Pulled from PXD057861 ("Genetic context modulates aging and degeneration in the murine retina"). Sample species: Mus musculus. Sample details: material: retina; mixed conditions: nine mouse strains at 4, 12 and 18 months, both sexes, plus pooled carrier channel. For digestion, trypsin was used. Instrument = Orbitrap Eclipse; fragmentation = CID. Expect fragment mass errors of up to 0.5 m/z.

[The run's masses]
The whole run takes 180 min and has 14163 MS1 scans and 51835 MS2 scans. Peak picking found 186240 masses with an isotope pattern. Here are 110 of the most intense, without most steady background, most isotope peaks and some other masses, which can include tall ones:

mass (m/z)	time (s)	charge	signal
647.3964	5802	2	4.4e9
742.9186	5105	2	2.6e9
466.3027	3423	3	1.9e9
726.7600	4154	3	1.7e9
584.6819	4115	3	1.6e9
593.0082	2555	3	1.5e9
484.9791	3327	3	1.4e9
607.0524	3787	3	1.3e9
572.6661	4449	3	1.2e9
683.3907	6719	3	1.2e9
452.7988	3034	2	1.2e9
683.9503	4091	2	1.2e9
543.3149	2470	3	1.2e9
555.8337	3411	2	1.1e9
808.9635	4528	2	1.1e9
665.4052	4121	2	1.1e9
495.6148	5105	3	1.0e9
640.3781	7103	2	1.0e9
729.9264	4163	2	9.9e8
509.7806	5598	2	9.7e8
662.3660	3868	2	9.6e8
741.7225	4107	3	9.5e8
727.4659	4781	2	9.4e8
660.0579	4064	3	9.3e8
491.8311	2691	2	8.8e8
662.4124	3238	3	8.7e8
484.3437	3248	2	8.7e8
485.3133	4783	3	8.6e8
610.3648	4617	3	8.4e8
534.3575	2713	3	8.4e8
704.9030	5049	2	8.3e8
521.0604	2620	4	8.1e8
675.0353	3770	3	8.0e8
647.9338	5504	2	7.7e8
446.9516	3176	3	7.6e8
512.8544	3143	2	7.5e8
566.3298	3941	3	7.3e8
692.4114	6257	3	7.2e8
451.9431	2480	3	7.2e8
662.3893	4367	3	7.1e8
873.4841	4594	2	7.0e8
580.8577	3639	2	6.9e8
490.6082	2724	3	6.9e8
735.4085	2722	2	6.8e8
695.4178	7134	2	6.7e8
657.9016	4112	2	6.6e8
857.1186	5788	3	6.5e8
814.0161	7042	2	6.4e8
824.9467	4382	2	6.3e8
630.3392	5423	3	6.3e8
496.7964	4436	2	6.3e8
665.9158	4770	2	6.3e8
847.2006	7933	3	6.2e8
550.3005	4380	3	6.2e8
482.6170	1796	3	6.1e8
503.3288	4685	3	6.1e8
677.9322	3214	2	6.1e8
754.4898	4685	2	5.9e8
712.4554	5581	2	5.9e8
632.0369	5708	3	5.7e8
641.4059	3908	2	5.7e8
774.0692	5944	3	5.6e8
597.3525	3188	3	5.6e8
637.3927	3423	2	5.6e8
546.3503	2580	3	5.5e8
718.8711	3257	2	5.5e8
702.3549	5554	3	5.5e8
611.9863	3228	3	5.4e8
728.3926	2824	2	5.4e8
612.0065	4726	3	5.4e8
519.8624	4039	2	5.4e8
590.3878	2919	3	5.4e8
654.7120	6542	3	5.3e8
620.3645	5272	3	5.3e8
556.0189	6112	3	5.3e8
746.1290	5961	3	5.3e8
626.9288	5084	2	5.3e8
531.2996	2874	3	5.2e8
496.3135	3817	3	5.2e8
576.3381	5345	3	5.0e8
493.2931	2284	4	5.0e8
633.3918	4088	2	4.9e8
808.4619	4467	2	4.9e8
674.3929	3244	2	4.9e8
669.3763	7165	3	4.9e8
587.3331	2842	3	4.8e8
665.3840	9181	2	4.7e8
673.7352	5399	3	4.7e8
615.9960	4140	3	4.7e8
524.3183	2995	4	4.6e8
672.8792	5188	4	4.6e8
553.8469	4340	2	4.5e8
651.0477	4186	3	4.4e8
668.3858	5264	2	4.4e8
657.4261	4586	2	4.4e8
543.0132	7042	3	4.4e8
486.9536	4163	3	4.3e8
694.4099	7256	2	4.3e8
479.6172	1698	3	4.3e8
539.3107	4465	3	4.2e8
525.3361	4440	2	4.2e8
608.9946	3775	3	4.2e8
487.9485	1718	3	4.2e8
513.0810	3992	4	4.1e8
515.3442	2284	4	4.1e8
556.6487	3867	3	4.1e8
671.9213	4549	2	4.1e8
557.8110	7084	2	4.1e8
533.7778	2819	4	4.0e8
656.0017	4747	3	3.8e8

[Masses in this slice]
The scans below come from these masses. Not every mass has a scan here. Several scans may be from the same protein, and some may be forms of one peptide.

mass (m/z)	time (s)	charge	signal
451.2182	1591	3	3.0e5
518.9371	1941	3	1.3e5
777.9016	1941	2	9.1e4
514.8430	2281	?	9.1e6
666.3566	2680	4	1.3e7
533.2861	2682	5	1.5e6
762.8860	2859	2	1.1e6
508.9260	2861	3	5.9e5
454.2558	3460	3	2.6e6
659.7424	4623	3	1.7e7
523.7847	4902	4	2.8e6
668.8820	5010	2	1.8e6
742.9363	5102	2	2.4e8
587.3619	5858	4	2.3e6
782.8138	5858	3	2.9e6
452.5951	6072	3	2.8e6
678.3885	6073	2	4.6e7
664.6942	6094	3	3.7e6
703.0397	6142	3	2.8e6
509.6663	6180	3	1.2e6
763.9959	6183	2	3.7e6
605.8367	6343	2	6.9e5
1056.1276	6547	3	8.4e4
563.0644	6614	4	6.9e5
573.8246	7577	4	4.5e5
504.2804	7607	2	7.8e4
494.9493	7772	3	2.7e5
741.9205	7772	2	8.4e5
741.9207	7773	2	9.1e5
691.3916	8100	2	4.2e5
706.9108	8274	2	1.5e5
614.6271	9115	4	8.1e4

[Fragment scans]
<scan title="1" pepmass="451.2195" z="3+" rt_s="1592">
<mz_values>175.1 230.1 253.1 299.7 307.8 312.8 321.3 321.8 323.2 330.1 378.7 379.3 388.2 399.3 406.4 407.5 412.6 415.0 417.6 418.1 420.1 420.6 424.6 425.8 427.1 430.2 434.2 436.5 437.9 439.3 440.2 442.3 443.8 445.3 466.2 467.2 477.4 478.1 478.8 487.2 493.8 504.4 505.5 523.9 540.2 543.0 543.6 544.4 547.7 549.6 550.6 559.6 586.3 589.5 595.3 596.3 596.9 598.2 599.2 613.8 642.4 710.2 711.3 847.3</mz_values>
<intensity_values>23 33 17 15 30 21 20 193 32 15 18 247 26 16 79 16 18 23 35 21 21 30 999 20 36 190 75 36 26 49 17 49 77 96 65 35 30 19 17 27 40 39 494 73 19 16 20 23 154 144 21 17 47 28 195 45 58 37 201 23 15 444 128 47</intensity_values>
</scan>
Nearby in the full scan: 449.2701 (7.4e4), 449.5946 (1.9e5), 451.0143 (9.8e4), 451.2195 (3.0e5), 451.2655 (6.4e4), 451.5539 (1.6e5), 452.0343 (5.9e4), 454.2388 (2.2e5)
What each peak is: [(175.1, "y1"), (321.8, "b3(2+)"), (379.3, "b4(2+)"), (406.4, "b1"), (407.5, "b1+i"), (424.6, "y6(2+)"), (443.8, "b5(2+)"), (445.3, "precursor-18(3+)"), (466.2, "y3"), (477.4, "a2"), (505.5, "b2"), (523.9, "b6(2+)"), (589.5, "b7(2+)"), (595.3, "y4"), (596.3, "y4+i"), (710.2, "y5"), (711.3, "y5+i"), (847.3, "y6")]
Peptide candidates: {"[TMTpro]-TVHDEC[Carbamidomethyl]MR": "99%"}
Protein: Diacylglycerol kinase epsilon (Dgke, Q9R1C6)

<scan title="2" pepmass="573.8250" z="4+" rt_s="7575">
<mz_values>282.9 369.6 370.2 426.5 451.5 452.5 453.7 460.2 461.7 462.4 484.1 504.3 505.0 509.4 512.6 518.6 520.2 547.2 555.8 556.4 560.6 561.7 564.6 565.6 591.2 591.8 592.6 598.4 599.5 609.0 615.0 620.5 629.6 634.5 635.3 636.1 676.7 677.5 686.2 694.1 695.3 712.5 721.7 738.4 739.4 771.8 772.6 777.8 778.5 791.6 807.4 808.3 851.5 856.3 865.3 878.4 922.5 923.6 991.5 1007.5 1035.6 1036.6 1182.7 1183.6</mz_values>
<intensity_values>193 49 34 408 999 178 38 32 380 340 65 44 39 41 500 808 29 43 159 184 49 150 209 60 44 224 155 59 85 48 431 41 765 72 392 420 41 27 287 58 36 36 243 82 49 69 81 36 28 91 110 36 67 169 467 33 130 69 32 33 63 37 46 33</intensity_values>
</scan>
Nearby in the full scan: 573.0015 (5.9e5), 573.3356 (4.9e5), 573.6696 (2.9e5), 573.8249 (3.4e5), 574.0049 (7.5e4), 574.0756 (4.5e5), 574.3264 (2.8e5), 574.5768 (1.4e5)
What each peak is: [(282.9, "y2(2+)"), (426.5, "y5(2+) or b5(2+)"), (451.5, "y1"), (452.5, "y1+i"), (484.1, "y6(2+)"), (512.6, "y7(2+)"), (518.6, "b7(2+)"), (555.8, "y8(2+)"), (564.6, "y2"), (565.6, "y2+i"), (629.6, "y9(2+)"), (635.3, "b9(2+)"), (686.2, "y10(2+)"), (721.7, "y11(2+) or b11(2+)"), (738.4, "b4"), (739.4, "b4+i"), (791.6, "b13-18(2+)"), (856.3, "b14-18(2+)"), (865.3, "b14(2+)"), (922.5, "b6"), (923.6, "b6+i"), (1035.6, "b7"), (1036.6, "b7+i"), (1182.7, "b8"), (1183.6, "b8+i")]
Peptide candidates: {"[TMTpro]-TQGFLALFSGDTGEIK[TMTpro]": "99%"}
Protein: RuvB-like 2 (Ruvbl2, Q9WTM5)

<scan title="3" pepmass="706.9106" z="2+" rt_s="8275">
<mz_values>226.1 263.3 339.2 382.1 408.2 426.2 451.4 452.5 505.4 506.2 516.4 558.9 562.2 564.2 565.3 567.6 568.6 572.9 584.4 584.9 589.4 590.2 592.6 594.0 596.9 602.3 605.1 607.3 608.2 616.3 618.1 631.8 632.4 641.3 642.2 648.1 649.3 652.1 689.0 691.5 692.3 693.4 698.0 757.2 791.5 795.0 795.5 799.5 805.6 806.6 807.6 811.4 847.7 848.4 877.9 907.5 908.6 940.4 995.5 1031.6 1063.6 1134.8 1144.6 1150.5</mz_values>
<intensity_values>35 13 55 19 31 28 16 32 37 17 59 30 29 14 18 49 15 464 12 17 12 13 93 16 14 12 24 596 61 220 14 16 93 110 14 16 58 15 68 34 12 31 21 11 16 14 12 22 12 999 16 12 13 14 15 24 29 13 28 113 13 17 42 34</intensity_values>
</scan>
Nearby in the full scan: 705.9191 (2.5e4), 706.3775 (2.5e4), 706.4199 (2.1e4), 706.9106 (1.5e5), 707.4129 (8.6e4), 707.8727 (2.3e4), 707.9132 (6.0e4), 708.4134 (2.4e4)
What each peak is: [(607.3, "y5"), (608.2, "y5+i"), (693.4, "b3"), (698.0, "precursor-18(2+)"), (806.6, "b4"), (807.6, "b4+i"), (995.5, "y8"), (1031.6, "b6"), (1144.6, "b7")]
Peptide candidates: {"[TMTpro]-LFQIPQISY": "99%"}
Protein: Metabotropic glutamate receptor 2 (Grm2, Q14BI2) (or a close relative)

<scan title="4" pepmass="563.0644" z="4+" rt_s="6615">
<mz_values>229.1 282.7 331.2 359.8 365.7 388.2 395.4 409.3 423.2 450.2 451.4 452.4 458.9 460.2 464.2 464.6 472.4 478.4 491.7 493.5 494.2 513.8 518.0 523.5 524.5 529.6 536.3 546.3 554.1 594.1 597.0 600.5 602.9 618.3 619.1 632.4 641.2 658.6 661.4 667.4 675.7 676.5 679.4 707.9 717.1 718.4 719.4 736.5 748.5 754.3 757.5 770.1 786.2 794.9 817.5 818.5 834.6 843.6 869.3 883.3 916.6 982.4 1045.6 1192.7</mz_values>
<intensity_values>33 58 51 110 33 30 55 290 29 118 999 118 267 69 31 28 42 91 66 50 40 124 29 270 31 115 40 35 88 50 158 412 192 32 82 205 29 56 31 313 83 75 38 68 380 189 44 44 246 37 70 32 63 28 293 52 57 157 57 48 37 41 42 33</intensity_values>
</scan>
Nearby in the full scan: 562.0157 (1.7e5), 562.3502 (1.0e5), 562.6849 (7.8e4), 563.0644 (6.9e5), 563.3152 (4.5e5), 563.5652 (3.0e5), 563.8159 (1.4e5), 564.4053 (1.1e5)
What each peak is: [(359.8, "b4(2+) or y4-18(2+)"), (409.3, "b5(2+)"), (450.2, "y5(2+)"), (451.4, "y1"), (452.4, "y1+i"), (458.9, "b6(2+)"), (523.5, "b7(2+)"), (529.6, "y7(2+)"), (597.0, "b8(2+)"), (602.9, "y8(2+)"), (632.4, "b9(2+)"), (667.4, "y9(2+)"), (675.7, "b10(2+)"), (679.4, "y3"), (717.1, "y10(2+)"), (718.4, "b4"), (719.4, "b4+i"), (736.5, "y4"), (748.5, "b11-18(2+)"), (794.9, "y12(2+)"), (817.5, "b5"), (818.5, "b5+i"), (843.6, "b13(2+)"), (1045.6, "b7"), (1192.7, "b8")]
Peptide candidates: {"[TMTpro]-LNEGVVEFASYGDLK[TMTpro]": "99%"}
Protein: Serine/arginine-rich splicing factor 5 (Srsf5, O35326)

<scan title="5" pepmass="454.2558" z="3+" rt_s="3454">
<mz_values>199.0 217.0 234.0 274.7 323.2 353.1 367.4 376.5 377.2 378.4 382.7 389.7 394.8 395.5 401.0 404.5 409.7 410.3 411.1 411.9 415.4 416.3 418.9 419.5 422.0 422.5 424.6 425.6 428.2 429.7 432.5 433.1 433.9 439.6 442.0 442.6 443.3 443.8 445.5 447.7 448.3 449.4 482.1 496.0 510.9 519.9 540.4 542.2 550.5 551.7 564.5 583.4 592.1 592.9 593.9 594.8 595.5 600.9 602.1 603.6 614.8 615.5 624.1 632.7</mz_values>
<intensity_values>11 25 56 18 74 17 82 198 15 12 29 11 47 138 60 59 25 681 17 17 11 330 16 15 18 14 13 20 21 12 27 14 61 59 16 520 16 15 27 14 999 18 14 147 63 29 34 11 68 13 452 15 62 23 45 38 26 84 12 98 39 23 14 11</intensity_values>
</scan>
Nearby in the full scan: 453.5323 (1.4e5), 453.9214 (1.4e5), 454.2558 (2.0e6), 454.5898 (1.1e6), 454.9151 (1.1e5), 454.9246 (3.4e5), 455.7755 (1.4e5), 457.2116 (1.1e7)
What each peak is: nothing assigned
Peptide candidates: no reliable match

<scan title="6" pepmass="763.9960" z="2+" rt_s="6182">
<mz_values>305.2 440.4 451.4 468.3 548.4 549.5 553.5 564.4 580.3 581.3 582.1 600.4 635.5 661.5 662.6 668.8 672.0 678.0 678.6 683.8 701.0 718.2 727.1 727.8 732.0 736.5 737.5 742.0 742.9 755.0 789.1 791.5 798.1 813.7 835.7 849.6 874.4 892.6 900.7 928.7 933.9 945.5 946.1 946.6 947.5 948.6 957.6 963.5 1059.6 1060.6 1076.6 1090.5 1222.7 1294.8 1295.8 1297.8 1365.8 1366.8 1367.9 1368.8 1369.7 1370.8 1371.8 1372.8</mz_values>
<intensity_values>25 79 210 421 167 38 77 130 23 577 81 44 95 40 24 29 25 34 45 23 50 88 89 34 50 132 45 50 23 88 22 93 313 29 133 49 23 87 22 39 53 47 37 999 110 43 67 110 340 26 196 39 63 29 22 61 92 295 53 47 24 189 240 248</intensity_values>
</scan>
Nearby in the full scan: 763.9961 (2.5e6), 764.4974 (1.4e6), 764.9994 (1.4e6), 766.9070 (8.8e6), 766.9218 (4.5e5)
What each peak is: [(440.4, "a1"), (451.4, "y1"), (468.3, "b1"), (553.5, "a2"), (564.4, "y2"), (581.3, "b2"), (635.5, "y3"), (736.5, "y4"), (737.5, "y4+i"), (755.0, "precursor-18(2+)"), (791.5, "b4"), (849.6, "y5"), (892.6, "b5"), (928.7, "y6-18"), (946.6, "y6"), (947.5, "y6+i"), (963.5, "b6"), (1059.6, "y7"), (1060.6, "y7+i"), (1076.6, "b7")]
Peptide candidates: {"[TMTpro]-YLPLTALK[TMTpro]": "99%"}
Protein: Retinol dehydrogenase (Rdh8, D3Z6W3)

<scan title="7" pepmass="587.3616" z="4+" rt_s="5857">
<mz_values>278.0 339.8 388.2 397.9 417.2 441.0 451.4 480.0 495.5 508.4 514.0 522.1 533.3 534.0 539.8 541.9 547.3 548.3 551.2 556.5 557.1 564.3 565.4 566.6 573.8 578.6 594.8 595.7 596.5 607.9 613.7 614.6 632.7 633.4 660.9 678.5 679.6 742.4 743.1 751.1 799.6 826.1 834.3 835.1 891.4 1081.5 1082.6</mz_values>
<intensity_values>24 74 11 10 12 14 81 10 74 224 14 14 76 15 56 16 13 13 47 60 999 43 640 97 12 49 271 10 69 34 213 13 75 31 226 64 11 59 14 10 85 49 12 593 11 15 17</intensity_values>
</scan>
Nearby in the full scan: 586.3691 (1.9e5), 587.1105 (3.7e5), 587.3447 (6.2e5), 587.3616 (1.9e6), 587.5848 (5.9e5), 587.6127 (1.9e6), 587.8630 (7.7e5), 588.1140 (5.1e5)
What each peak is: [(339.8, "y4(2+)"), (451.4, "y1"), (508.4, "y2"), (539.8, "b4(2+)"), (565.4, "y3"), (566.6, "y3+i"), (578.6, "y8(2+)"), (596.5, "b5(2+)"), (660.9, "b6(2+)"), (678.5, "y4"), (679.6, "y4+i"), (742.4, "b7(2+)"), (799.6, "b8(2+)"), (826.1, "b9-18(2+)"), (835.1, "b9(2+)")]
Peptide candidates: {"[TMTpro]-LK[TMTpro]EVLEYNALGGK[TMTpro]": "99%"}
Protein: Farnesyl pyrophosphate synthase (Fdps, Q920E5)

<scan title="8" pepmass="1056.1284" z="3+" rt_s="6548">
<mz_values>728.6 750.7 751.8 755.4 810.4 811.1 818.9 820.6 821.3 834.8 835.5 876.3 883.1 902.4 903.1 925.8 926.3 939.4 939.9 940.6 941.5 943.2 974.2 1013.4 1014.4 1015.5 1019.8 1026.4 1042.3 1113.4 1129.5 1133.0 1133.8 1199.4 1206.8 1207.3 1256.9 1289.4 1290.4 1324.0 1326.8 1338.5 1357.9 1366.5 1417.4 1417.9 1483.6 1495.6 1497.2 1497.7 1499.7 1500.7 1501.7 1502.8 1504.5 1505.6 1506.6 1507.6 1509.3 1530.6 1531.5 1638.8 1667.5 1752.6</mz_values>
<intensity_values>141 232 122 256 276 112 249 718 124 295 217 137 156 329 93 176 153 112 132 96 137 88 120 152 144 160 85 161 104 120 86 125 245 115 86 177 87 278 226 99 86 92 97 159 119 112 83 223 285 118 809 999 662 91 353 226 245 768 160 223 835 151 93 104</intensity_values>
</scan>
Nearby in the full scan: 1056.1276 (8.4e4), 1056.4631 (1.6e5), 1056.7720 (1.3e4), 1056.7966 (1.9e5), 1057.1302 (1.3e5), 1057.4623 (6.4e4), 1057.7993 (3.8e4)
What each peak is: [(750.7, "y12(2+)"), (755.4, "y6"), (818.9, "y13(2+)"), (834.8, "b11(2+)"), (876.3, "y14(2+)"), (883.1, "b12(2+)"), (902.4, "y7"), (939.4, "b13(2+)"), (1013.4, "b6"), (1015.5, "y8"), (1019.8, "b14(2+)"), (1113.4, "y18(2+)"), (1129.5, "y9"), (1133.0, "b16(2+)"), (1199.4, "b7"), (1206.8, "b17(2+)"), (1256.9, "b18(2+)"), (1289.4, "y10"), (1290.4, "y10+i"), (1366.5, "y22(2+)"), (1499.7, "y12"), (1530.6, "b10"), (1667.5, "b11")]
Peptide candidates: {"[TMTpro]-MVC[Carbamidomethyl]C[Carbamidomethyl]SAWSEDHPIC[Carbamidomethyl]NLFTC[Carbamidomethyl]GFDR": "99%"}
Protein: WD repeat-containing protein 37 (Wdr37, Q8CBE3)

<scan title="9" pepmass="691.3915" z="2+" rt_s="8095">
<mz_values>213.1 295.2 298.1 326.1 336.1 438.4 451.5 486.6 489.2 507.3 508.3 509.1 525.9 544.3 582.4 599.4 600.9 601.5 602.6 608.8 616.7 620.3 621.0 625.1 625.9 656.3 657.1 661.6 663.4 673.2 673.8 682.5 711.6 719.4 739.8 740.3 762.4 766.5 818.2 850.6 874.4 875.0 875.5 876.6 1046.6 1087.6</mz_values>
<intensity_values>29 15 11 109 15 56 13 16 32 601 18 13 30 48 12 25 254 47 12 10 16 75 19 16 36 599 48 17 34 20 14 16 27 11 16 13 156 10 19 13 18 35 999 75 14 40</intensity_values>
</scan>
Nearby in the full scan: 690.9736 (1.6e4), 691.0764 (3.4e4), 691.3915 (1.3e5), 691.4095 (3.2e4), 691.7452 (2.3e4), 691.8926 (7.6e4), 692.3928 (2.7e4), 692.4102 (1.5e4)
What each peak is: [(489.2, "y4-18"), (507.3, "y4"), (508.3, "y4+i"), (620.3, "y5"), (663.4, "b3"), (762.4, "b4"), (875.5, "b5"), (876.6, "b5+i"), (1087.6, "b7")]
Peptide candidates: {"[TMTpro]-NIMVIPDLY": "99%"}
Protein: Glutamate dehydrogenase 1, mitochondrial (Glud1, P26443)

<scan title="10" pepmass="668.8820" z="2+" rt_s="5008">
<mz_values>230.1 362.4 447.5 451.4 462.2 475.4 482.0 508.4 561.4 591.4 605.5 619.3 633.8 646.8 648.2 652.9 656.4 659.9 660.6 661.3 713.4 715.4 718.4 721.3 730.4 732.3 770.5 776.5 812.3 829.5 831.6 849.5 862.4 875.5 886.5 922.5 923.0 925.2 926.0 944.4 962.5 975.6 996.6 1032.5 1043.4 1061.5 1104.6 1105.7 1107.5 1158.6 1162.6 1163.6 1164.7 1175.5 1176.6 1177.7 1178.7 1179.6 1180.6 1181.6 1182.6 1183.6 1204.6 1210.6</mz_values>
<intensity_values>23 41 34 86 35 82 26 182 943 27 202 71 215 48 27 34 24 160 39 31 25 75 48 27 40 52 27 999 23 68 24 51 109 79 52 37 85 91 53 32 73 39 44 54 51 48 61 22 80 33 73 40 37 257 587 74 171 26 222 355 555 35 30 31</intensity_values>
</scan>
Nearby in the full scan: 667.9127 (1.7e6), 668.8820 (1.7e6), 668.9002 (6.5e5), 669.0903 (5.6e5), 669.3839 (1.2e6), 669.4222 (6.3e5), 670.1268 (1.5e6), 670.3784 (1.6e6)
What each peak is: [(462.2, "y4"), (475.4, "b2"), (561.4, "y5"), (659.9, "precursor-18(2+)"), (661.3, "b3"), (776.5, "b4"), (862.4, "y7"), (875.5, "b5"), (962.5, "b6"), (975.6, "y8"), (1061.5, "b7"), (1162.6, "b8"), (1163.6, "b8+i")]
Peptide candidates: {"[TMTpro]-GIWDVSVTR": "99%"}
Protein: WD repeat-containing protein 37 (Wdr37, Q8CBE3)

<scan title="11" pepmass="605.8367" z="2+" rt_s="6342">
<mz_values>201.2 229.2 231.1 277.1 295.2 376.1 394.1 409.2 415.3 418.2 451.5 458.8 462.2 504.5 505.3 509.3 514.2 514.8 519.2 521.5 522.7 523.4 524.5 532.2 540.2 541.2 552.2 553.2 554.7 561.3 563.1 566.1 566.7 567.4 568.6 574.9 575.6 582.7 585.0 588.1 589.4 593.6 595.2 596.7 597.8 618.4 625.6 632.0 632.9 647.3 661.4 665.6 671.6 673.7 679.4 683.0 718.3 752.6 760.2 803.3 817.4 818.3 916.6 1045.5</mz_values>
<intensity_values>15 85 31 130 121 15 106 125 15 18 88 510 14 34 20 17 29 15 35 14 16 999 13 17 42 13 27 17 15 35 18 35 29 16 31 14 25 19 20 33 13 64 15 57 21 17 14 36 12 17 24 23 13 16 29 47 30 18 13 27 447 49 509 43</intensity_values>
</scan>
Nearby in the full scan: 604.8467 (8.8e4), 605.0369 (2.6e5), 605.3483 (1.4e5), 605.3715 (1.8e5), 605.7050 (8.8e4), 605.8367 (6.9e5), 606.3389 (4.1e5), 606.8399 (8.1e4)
Against scan 4, this peptide measures about 1038.57 Da lighter. Recurring here: scan 4's b4, b5 and b7.
What each peak is: [(277.1, "y2-18"), (295.2, "y2"), (394.1, "y3"), (514.2, "b2-18"), (596.7, "precursor-18(2+)"), (679.4, "y6"), (718.3, "b4"), (817.4, "b5"), (818.3, "b5+i"), (916.6, "b6"), (1045.5, "b7")]
Peptide candidates: {"[TMTpro]-LNEGVVEF": "99%"}
Protein: Serine/arginine-rich splicing factor 5 (Srsf5, O35326)

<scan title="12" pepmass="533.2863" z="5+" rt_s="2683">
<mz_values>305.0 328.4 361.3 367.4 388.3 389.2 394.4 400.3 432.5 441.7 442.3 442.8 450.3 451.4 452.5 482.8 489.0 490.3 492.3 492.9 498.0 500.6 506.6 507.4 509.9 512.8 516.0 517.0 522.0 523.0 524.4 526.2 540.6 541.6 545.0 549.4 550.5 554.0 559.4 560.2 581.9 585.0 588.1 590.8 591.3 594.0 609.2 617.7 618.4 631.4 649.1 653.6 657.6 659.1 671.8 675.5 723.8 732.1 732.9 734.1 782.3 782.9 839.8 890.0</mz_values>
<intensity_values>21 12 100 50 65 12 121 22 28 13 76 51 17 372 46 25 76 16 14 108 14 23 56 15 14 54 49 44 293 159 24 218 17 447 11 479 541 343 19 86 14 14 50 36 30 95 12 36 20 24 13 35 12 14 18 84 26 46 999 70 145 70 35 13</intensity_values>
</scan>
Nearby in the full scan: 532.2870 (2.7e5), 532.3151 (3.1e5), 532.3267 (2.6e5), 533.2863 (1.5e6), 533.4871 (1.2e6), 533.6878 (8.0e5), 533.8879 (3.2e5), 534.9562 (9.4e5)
What each peak is: [(451.4, "y1"), (452.5, "y1+i"), (492.9, "y3(2+)"), (550.5, "y4(2+)"), (560.2, "b2 or b7(2+)"), (631.4, "b3"), (675.5, "b9(2+)"), (732.9, "b10(2+)"), (782.3, "b11(2+)")]
Peptide candidates: {"[TMTpro]-RVAEDDEDDDVDTK[TMTpro]K[TMTpro]": "98%"}
Protein: Prothymosin alpha (Ptma, P26350)

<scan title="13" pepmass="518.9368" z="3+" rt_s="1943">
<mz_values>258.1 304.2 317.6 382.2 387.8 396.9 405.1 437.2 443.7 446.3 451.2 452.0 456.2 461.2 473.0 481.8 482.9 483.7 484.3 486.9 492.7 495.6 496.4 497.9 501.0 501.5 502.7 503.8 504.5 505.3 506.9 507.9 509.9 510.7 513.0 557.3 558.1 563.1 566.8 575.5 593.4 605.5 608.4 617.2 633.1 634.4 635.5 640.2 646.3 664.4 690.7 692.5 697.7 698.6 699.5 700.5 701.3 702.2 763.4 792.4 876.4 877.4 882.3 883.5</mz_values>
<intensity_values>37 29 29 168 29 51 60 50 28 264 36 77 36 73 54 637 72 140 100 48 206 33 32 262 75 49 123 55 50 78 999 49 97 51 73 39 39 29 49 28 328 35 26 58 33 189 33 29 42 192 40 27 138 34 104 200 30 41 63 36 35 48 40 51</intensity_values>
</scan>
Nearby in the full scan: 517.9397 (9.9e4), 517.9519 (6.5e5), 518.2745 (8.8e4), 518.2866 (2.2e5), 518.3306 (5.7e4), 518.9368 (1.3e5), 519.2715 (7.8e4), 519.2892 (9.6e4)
What each peak is: [(304.2, "y2"), (382.2, "b4(2+)"), (405.1, "y3"), (446.3, "b5(2+)"), (481.8, "b6(2+)"), (505.3, "b2"), (593.4, "y5"), (634.4, "b3"), (635.5, "b3+i"), (664.4, "y6"), (763.4, "b4"), (792.4, "y7")]
Peptide candidates: {"[TMTpro]-TVEEQASTTER": "99%"}
Protein: Cullin-4B (Cul4b, A2A432)

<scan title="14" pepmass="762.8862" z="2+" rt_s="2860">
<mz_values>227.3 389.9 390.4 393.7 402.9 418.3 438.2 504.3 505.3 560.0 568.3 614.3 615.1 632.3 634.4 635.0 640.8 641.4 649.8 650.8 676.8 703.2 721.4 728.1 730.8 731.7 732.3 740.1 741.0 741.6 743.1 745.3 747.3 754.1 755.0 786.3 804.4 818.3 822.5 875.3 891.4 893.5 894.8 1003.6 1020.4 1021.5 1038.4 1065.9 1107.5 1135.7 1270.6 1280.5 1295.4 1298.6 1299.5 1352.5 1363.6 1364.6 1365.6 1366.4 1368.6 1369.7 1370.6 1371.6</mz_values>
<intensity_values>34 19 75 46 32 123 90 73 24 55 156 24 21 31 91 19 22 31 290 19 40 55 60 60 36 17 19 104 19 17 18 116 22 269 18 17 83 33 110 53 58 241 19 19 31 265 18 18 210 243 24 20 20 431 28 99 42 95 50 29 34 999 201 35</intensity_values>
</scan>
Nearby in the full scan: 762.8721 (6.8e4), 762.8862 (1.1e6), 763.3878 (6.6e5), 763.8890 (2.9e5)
What each peak is: [(227.3, "y2"), (390.4, "a1"), (393.7, "y7-18(2+)"), (402.9, "y7(2+)"), (418.3, "b1"), (504.3, "y4"), (505.3, "b2"), (614.3, "y5-18"), (632.3, "y5"), (634.4, "b3"), (703.2, "y6"), (721.4, "b4"), (754.1, "precursor-18(2+)"), (786.3, "y7-18"), (804.4, "y7"), (822.5, "b5"), (891.4, "y8"), (893.5, "b6"), (1020.4, "y9"), (1021.5, "b7"), (1107.5, "y10"), (1135.7, "b8"), (1270.6, "a9"), (1298.6, "b9"), (1299.5, "b9+i"), (1369.7, "b10"), (1370.6, "b10+i")]
Peptide candidates: {"[TMTpro]-ISESTAQNYAH": "99%"}
Protein: ATP-dependent 6-phosphofructokinase, liver type (Pfkl, P12382)

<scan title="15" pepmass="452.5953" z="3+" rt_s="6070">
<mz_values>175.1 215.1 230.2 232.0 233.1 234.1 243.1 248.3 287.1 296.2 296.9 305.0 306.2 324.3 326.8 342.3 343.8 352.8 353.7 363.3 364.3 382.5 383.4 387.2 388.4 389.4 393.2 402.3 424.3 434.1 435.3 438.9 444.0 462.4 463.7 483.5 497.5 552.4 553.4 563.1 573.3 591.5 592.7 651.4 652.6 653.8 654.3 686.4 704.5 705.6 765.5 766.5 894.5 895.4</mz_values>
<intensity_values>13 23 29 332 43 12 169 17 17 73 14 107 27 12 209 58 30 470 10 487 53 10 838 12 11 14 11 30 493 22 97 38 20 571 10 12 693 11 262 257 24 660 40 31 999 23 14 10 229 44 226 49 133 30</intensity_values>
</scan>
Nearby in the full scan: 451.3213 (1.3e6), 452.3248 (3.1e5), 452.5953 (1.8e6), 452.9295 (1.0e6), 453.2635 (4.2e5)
What each peak is: [(215.1, "y2-17"), (232.0, "y4(2+) or y2"), (296.2, "y5(2+)"), (326.8, "b3(2+)"), (343.8, "y6-18(2+)"), (352.8, "y6(2+)"), (363.3, "y3"), (364.3, "y3+i"), (383.4, "b4(2+)"), (402.3, "y7(2+)"), (438.9, "b5-18(2+)"), (462.4, "y4"), (497.5, "b6(2+)"), (553.4, "b2"), (563.1, "b7(2+)"), (591.5, "y5 or b8(2+)"), (652.6, "b3"), (704.5, "y6"), (705.6, "y6+i"), (765.5, "b4"), (766.5, "b4+i"), (894.5, "b5"), (895.4, "b5+i")]
Peptide candidates: {"[TMTpro]-TFVLEVMGR": "99%"}
Protein: ATP-dependent 6-phosphofructokinase, liver type (Pfkl, P12382) (or a close relative)

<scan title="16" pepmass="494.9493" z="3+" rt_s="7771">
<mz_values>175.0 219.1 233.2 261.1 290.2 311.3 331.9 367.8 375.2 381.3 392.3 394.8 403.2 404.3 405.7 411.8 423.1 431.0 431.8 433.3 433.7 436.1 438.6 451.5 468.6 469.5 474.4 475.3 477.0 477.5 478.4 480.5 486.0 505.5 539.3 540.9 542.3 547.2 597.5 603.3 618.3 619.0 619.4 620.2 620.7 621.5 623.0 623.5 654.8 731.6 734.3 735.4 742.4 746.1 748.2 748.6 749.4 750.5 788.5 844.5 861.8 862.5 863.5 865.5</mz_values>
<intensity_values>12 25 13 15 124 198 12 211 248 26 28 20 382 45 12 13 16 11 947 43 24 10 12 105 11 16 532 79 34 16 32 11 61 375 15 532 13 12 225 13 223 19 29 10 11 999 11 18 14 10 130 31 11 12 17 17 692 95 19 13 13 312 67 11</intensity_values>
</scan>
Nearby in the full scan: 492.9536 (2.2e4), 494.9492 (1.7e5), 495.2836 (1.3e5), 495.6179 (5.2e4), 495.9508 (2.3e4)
What each peak is: [(290.2, "y2"), (311.3, "y5(2+)"), (367.8, "y6(2+)"), (375.2, "b4(2+)"), (403.2, "y3"), (404.3, "y3+i"), (431.8, "b5(2+)"), (433.3, "y7(2+)"), (474.4, "y4"), (475.3, "y4+i"), (505.5, "b6(2+)"), (540.9, "b7(2+)"), (597.5, "b8(2+)"), (618.3, "b3"), (621.5, "y5"), (749.4, "b4"), (750.5, "b4+i"), (862.5, "b5"), (863.5, "b5+i")]
Peptide candidates: {"[TMTpro]-LEAMLFALDR": "99%"}
Protein: Metabotropic glutamate receptor 2 (Grm2, Q14BI2) (or a close relative)

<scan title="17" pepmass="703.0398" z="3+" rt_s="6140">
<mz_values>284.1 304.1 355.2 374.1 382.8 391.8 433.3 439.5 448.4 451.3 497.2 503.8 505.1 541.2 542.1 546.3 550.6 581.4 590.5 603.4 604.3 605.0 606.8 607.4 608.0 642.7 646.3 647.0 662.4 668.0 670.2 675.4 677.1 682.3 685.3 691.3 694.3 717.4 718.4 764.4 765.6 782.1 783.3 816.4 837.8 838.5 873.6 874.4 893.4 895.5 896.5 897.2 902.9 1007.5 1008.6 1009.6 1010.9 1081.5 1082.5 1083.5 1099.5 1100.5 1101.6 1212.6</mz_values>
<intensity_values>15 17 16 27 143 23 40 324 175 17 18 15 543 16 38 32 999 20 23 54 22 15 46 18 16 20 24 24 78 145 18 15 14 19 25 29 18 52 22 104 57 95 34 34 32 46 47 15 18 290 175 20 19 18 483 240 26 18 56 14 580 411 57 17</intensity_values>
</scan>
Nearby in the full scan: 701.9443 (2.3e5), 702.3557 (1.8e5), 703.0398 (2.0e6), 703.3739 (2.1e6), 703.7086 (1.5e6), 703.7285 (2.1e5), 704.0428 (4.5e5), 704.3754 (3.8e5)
What each peak is: [(433.3, "y3"), (448.4, "b5(2+)"), (505.1, "b6(2+)"), (546.3, "y4"), (550.6, "y10(2+)"), (603.4, "y5"), (604.3, "y5+i"), (606.8, "y11(2+)"), (646.3, "b9(2+)"), (717.4, "y6"), (718.4, "y6+i"), (764.4, "b4-18"), (765.6, "b4-18+i"), (816.4, "y7"), (873.6, "y8"), (874.4, "y8+i"), (895.5, "b5"), (896.5, "b5+i"), (1008.6, "b6"), (1009.6, "b6+i"), (1099.5, "y10"), (1100.5, "y10+i")]
Peptide candidates: {"[TMTpro]-DNFTLIPEGVNGIEER": "99%"}
Protein: Dihydropyrimidinase-related protein 1 (Crmp1, P97427) (or a close relative)

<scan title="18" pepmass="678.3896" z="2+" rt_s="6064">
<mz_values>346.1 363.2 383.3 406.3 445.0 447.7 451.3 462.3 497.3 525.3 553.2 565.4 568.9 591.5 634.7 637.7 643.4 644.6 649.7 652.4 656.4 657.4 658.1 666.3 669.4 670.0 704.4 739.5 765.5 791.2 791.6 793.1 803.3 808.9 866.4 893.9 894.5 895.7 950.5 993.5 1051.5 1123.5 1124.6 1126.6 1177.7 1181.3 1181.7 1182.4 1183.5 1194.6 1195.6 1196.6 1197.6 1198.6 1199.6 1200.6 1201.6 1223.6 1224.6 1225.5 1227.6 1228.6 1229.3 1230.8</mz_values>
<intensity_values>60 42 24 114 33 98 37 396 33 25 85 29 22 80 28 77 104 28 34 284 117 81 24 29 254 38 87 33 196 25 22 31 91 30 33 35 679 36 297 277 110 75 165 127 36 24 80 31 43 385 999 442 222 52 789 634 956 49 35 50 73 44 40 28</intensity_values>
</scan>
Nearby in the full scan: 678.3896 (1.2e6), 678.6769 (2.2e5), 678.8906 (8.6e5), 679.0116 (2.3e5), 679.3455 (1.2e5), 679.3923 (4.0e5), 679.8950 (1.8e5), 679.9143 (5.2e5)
The same neutral mass as scan 15, in a different charge state and at about the same time. The peaks in common include scan 15's b2, b3, b4, b5, y3, y4 and y6.
What each peak is: [(346.1, "y3-17"), (363.2, "y3"), (406.3, "b1"), (462.3, "y4"), (525.3, "a2"), (553.2, "b2"), (652.4, "b3"), (669.4, "precursor-18(2+)"), (704.4, "y6"), (765.5, "b4"), (803.3, "y7"), (894.5, "b5"), (895.7, "b5+i"), (950.5, "y8"), (993.5, "b6"), (1124.6, "b7"), (1181.7, "b8")]
Peptide candidates: {"[TMTpro]-TFVLEVMGR": "99%"}
Protein: ATP-dependent 6-phosphofructokinase, liver type (Pfkl, P12382) (or a close relative)

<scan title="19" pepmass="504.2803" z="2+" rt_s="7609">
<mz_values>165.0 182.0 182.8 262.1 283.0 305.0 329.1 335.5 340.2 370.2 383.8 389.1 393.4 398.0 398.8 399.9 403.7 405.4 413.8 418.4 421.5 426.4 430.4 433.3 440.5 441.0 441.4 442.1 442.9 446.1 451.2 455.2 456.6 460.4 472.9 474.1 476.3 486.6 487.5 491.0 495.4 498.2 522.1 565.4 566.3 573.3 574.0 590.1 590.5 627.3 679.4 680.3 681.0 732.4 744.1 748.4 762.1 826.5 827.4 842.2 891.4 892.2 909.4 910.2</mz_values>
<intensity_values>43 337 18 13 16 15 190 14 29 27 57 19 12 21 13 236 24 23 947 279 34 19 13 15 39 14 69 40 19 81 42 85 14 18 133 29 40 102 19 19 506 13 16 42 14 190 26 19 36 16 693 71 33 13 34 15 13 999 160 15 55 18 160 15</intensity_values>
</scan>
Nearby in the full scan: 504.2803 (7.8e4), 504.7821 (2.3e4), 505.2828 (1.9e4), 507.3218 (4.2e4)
What each peak is: nothing assigned
Peptide candidates: unassigned

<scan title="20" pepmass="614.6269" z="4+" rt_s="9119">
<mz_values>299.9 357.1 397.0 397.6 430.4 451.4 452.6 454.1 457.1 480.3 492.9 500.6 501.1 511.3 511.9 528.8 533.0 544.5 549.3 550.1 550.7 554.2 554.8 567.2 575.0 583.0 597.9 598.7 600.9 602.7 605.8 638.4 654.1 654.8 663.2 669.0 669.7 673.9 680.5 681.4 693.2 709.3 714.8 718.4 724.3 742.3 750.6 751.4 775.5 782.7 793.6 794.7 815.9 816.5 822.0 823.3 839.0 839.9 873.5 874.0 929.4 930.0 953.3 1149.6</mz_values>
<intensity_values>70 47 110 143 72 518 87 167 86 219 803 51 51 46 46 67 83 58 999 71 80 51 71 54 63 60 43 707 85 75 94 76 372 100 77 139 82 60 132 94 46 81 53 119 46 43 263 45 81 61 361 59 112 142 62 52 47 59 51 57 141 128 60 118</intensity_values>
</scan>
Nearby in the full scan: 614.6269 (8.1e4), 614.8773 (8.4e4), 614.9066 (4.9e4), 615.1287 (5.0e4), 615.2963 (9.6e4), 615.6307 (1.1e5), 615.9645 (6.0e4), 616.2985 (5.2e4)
What each peak is: [(299.9, "y2(2+)"), (397.6, "b4(2+)"), (451.4, "y1"), (454.1, "b5(2+)"), (549.3, "b2-18"), (567.2, "b2"), (598.7, "y2"), (605.8, "y8(2+)"), (654.1, "y9(2+)"), (680.5, "b3"), (718.4, "y10(2+)"), (750.6, "b11-18(2+)"), (775.5, "y11(2+) or b4-18"), (793.6, "b4"), (794.7, "b4+i"), (816.5, "b12(2+)"), (929.4, "b14(2+)"), (1149.6, "b7")]
Peptide candidates: {"[TMTpro]-VYIILDQPVTALNLFK[TMTpro]": "99%"}
Protein: Tetratricopeptide repeat protein 8 (Ttc8, Q8VD72)

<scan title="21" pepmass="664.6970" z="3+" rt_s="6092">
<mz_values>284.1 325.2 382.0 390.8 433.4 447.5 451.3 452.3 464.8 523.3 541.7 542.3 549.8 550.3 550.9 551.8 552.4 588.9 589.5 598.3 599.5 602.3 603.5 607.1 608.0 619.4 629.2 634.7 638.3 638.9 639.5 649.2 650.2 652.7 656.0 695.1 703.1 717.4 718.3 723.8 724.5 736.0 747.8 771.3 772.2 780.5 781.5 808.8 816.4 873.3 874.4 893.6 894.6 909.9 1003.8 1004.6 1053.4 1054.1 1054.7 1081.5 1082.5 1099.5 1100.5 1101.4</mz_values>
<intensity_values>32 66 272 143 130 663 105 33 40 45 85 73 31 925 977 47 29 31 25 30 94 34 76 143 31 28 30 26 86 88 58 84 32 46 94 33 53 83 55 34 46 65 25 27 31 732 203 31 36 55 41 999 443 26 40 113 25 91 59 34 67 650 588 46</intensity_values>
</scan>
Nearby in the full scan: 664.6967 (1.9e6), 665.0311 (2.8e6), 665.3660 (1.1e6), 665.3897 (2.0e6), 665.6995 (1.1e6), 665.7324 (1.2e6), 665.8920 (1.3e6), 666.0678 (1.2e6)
Against scan 17, this peptide measures about 115.03 Da lighter. Shared peaks include that scan's y3, y5, y6, y7, y10, y10(2+) and y11(2+). Moved by the same mass, divided by the ion's charge: that scan's b5(2+) to 390.8 (b4(2+) here), b6 to 893.6 (b5 here), b6(2+) to 447.5 (b5(2+) here), b9(2+) to 588.9 (b8(2+) here).
What each peak is: [(390.8, "b4(2+)"), (433.4, "y3"), (447.5, "b5(2+)"), (550.3, "y10(2+)"), (588.9, "b8(2+)"), (603.5, "y5"), (607.1, "y11(2+)"), (638.9, "b9(2+)"), (717.4, "y6"), (780.5, "b4 or b12(2+)"), (816.4, "y7"), (893.6, "b5"), (894.6, "b5+i"), (1082.5, "y10-17"), (1099.5, "y10")]
Peptide candidates: {"[TMTpro]-NFTLIPEGVNGIEER": "99%"}
Protein: Dihydropyrimidinase-related protein 1 (Crmp1, P97427) (or a close relative)

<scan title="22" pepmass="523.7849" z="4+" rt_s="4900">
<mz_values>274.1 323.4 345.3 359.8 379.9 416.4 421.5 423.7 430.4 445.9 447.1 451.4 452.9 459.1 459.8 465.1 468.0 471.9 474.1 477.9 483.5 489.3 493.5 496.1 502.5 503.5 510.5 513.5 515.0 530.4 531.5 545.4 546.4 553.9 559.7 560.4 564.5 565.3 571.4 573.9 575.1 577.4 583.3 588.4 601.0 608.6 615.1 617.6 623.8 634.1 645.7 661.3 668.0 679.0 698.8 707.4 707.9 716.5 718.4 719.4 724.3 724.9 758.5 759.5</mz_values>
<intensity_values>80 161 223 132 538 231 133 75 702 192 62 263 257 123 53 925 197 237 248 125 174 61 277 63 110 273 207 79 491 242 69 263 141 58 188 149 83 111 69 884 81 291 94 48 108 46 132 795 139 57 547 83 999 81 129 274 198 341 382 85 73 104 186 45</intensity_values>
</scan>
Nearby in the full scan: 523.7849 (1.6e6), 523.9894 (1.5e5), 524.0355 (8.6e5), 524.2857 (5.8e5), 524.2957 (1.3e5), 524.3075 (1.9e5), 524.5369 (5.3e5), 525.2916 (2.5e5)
What each peak is: [(345.3, "y3"), (416.4, "y4"), (489.3, "b2"), (513.5, "y5-17"), (530.4, "y5"), (531.5, "y5+i"), (545.4, "y11(2+)"), (573.9, "y12(2+)"), (588.4, "b10(2+)"), (617.6, "y13(2+)"), (645.7, "b4"), (661.3, "y6"), (668.0, "y14(2+)"), (716.5, "b13(2+)"), (718.4, "y7"), (719.4, "y7+i"), (724.3, "y15(2+)"), (758.5, "b5"), (759.5, "b5+i")]
Peptide candidates: {"[TMTpro]-AIGVLTSGGDAQGMNAAVR": "99%"}
Protein: ATP-dependent 6-phosphofructokinase, liver type (Pfkl, P12382) (or a close relative)

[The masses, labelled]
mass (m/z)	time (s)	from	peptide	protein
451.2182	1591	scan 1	[TMTpro]-TVHDEC[Carbamidomethyl]MR	Dgke
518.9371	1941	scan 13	[TMTpro]-TVEEQASTTER	Cul4b
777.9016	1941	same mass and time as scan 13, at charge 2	[TMTpro]-TVEEQASTTER	Cul4b
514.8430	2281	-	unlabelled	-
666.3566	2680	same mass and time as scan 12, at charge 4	[TMTpro]-RVAEDDEDDDVDTK[TMTpro]K[TMTpro]	Ptma
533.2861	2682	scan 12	[TMTpro]-RVAEDDEDDDVDTK[TMTpro]K[TMTpro]	Ptma
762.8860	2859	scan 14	[TMTpro]-ISESTAQNYAH	Pfkl
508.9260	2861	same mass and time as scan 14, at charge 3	[TMTpro]-ISESTAQNYAH	Pfkl
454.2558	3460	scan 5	unlabelled	-
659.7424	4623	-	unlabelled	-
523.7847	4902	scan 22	[TMTpro]-AIGVLTSGGDAQGMNAAVR	Pfkl (or a close relative)
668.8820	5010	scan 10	[TMTpro]-GIWDVSVTR	Wdr37
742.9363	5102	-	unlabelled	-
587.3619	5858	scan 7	[TMTpro]-LK[TMTpro]EVLEYNALGGK[TMTpro]	Fdps
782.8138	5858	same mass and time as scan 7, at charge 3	[TMTpro]-LK[TMTpro]EVLEYNALGGK[TMTpro]	Fdps
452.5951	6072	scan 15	[TMTpro]-TFVLEVMGR	Pfkl (or a close relative)
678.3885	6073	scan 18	[TMTpro]-TFVLEVMGR	Pfkl (or a close relative)
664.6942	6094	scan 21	[TMTpro]-NFTLIPEGVNGIEER	Crmp1 (or a close relative)
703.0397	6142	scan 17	[TMTpro]-DNFTLIPEGVNGIEER	Crmp1 (or a close relative)
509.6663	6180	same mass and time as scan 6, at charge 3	[TMTpro]-YLPLTALK[TMTpro]	Rdh8
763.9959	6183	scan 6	[TMTpro]-YLPLTALK[TMTpro]	Rdh8
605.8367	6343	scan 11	[TMTpro]-LNEGVVEF	Srsf5
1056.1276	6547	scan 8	[TMTpro]-MVC[Carbamidomethyl]C[Carbamidomethyl]SAWSEDHPIC[Carbamidomethyl]NLFTC[Carbamidomethyl]GFDR	Wdr37
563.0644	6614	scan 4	[TMTpro]-LNEGVVEFASYGDLK[TMTpro]	Srsf5
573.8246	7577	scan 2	[TMTpro]-TQGFLALFSGDTGEIK[TMTpro]	Ruvbl2
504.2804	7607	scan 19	unlabelled	-
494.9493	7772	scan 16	[TMTpro]-LEAMLFALDR	Grm2 (or a close relative)
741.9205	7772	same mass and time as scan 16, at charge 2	[TMTpro]-LEAMLFALDR	Grm2 (or a close relative)
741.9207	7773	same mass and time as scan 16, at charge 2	[TMTpro]-LEAMLFALDR	Grm2 (or a close relative)
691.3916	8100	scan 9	[TMTpro]-NIMVIPDLY	Glud1
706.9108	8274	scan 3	[TMTpro]-LFQIPQISY	Grm2 (or a close relative)
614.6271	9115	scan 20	[TMTpro]-VYIILDQPVTALNLFK[TMTpro]	Ttc8

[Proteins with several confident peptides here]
- Scans 3 and 16: 2 peptides of Metabotropic glutamate receptor 2 (Grm2, Q14BI2). These scans cover residues 62-71 and 157-165 of its 872 residues. Each could also come from a close relative.
- Scans 4 and 11: 2 peptides of Serine/arginine-rich splicing factor 5 (Srsf5, O35326). These scans cover residues 144-158 of its 269 residues.
- Scans 8 and 10: 2 peptides of WD repeat-containing protein 37 (Wdr37, Q8CBE3). These scans cover residues 158-166 and 458-480 of its 496 residues.
- Scans 14, 15, 18 and 22: 3 peptides of ATP-dependent 6-phosphofructokinase, liver type (Pfkl, P12382). These scans cover residues 17-35, 145-155 and 202-210 of its 780 residues. 2 of the peptides could also come from a close relative.
- Scans 17 and 21: 2 peptides of Dihydropyrimidinase-related protein 1 (Crmp1, P97427). These scans cover residues 346-361 of its 572 residues. Each could also come from a close relative.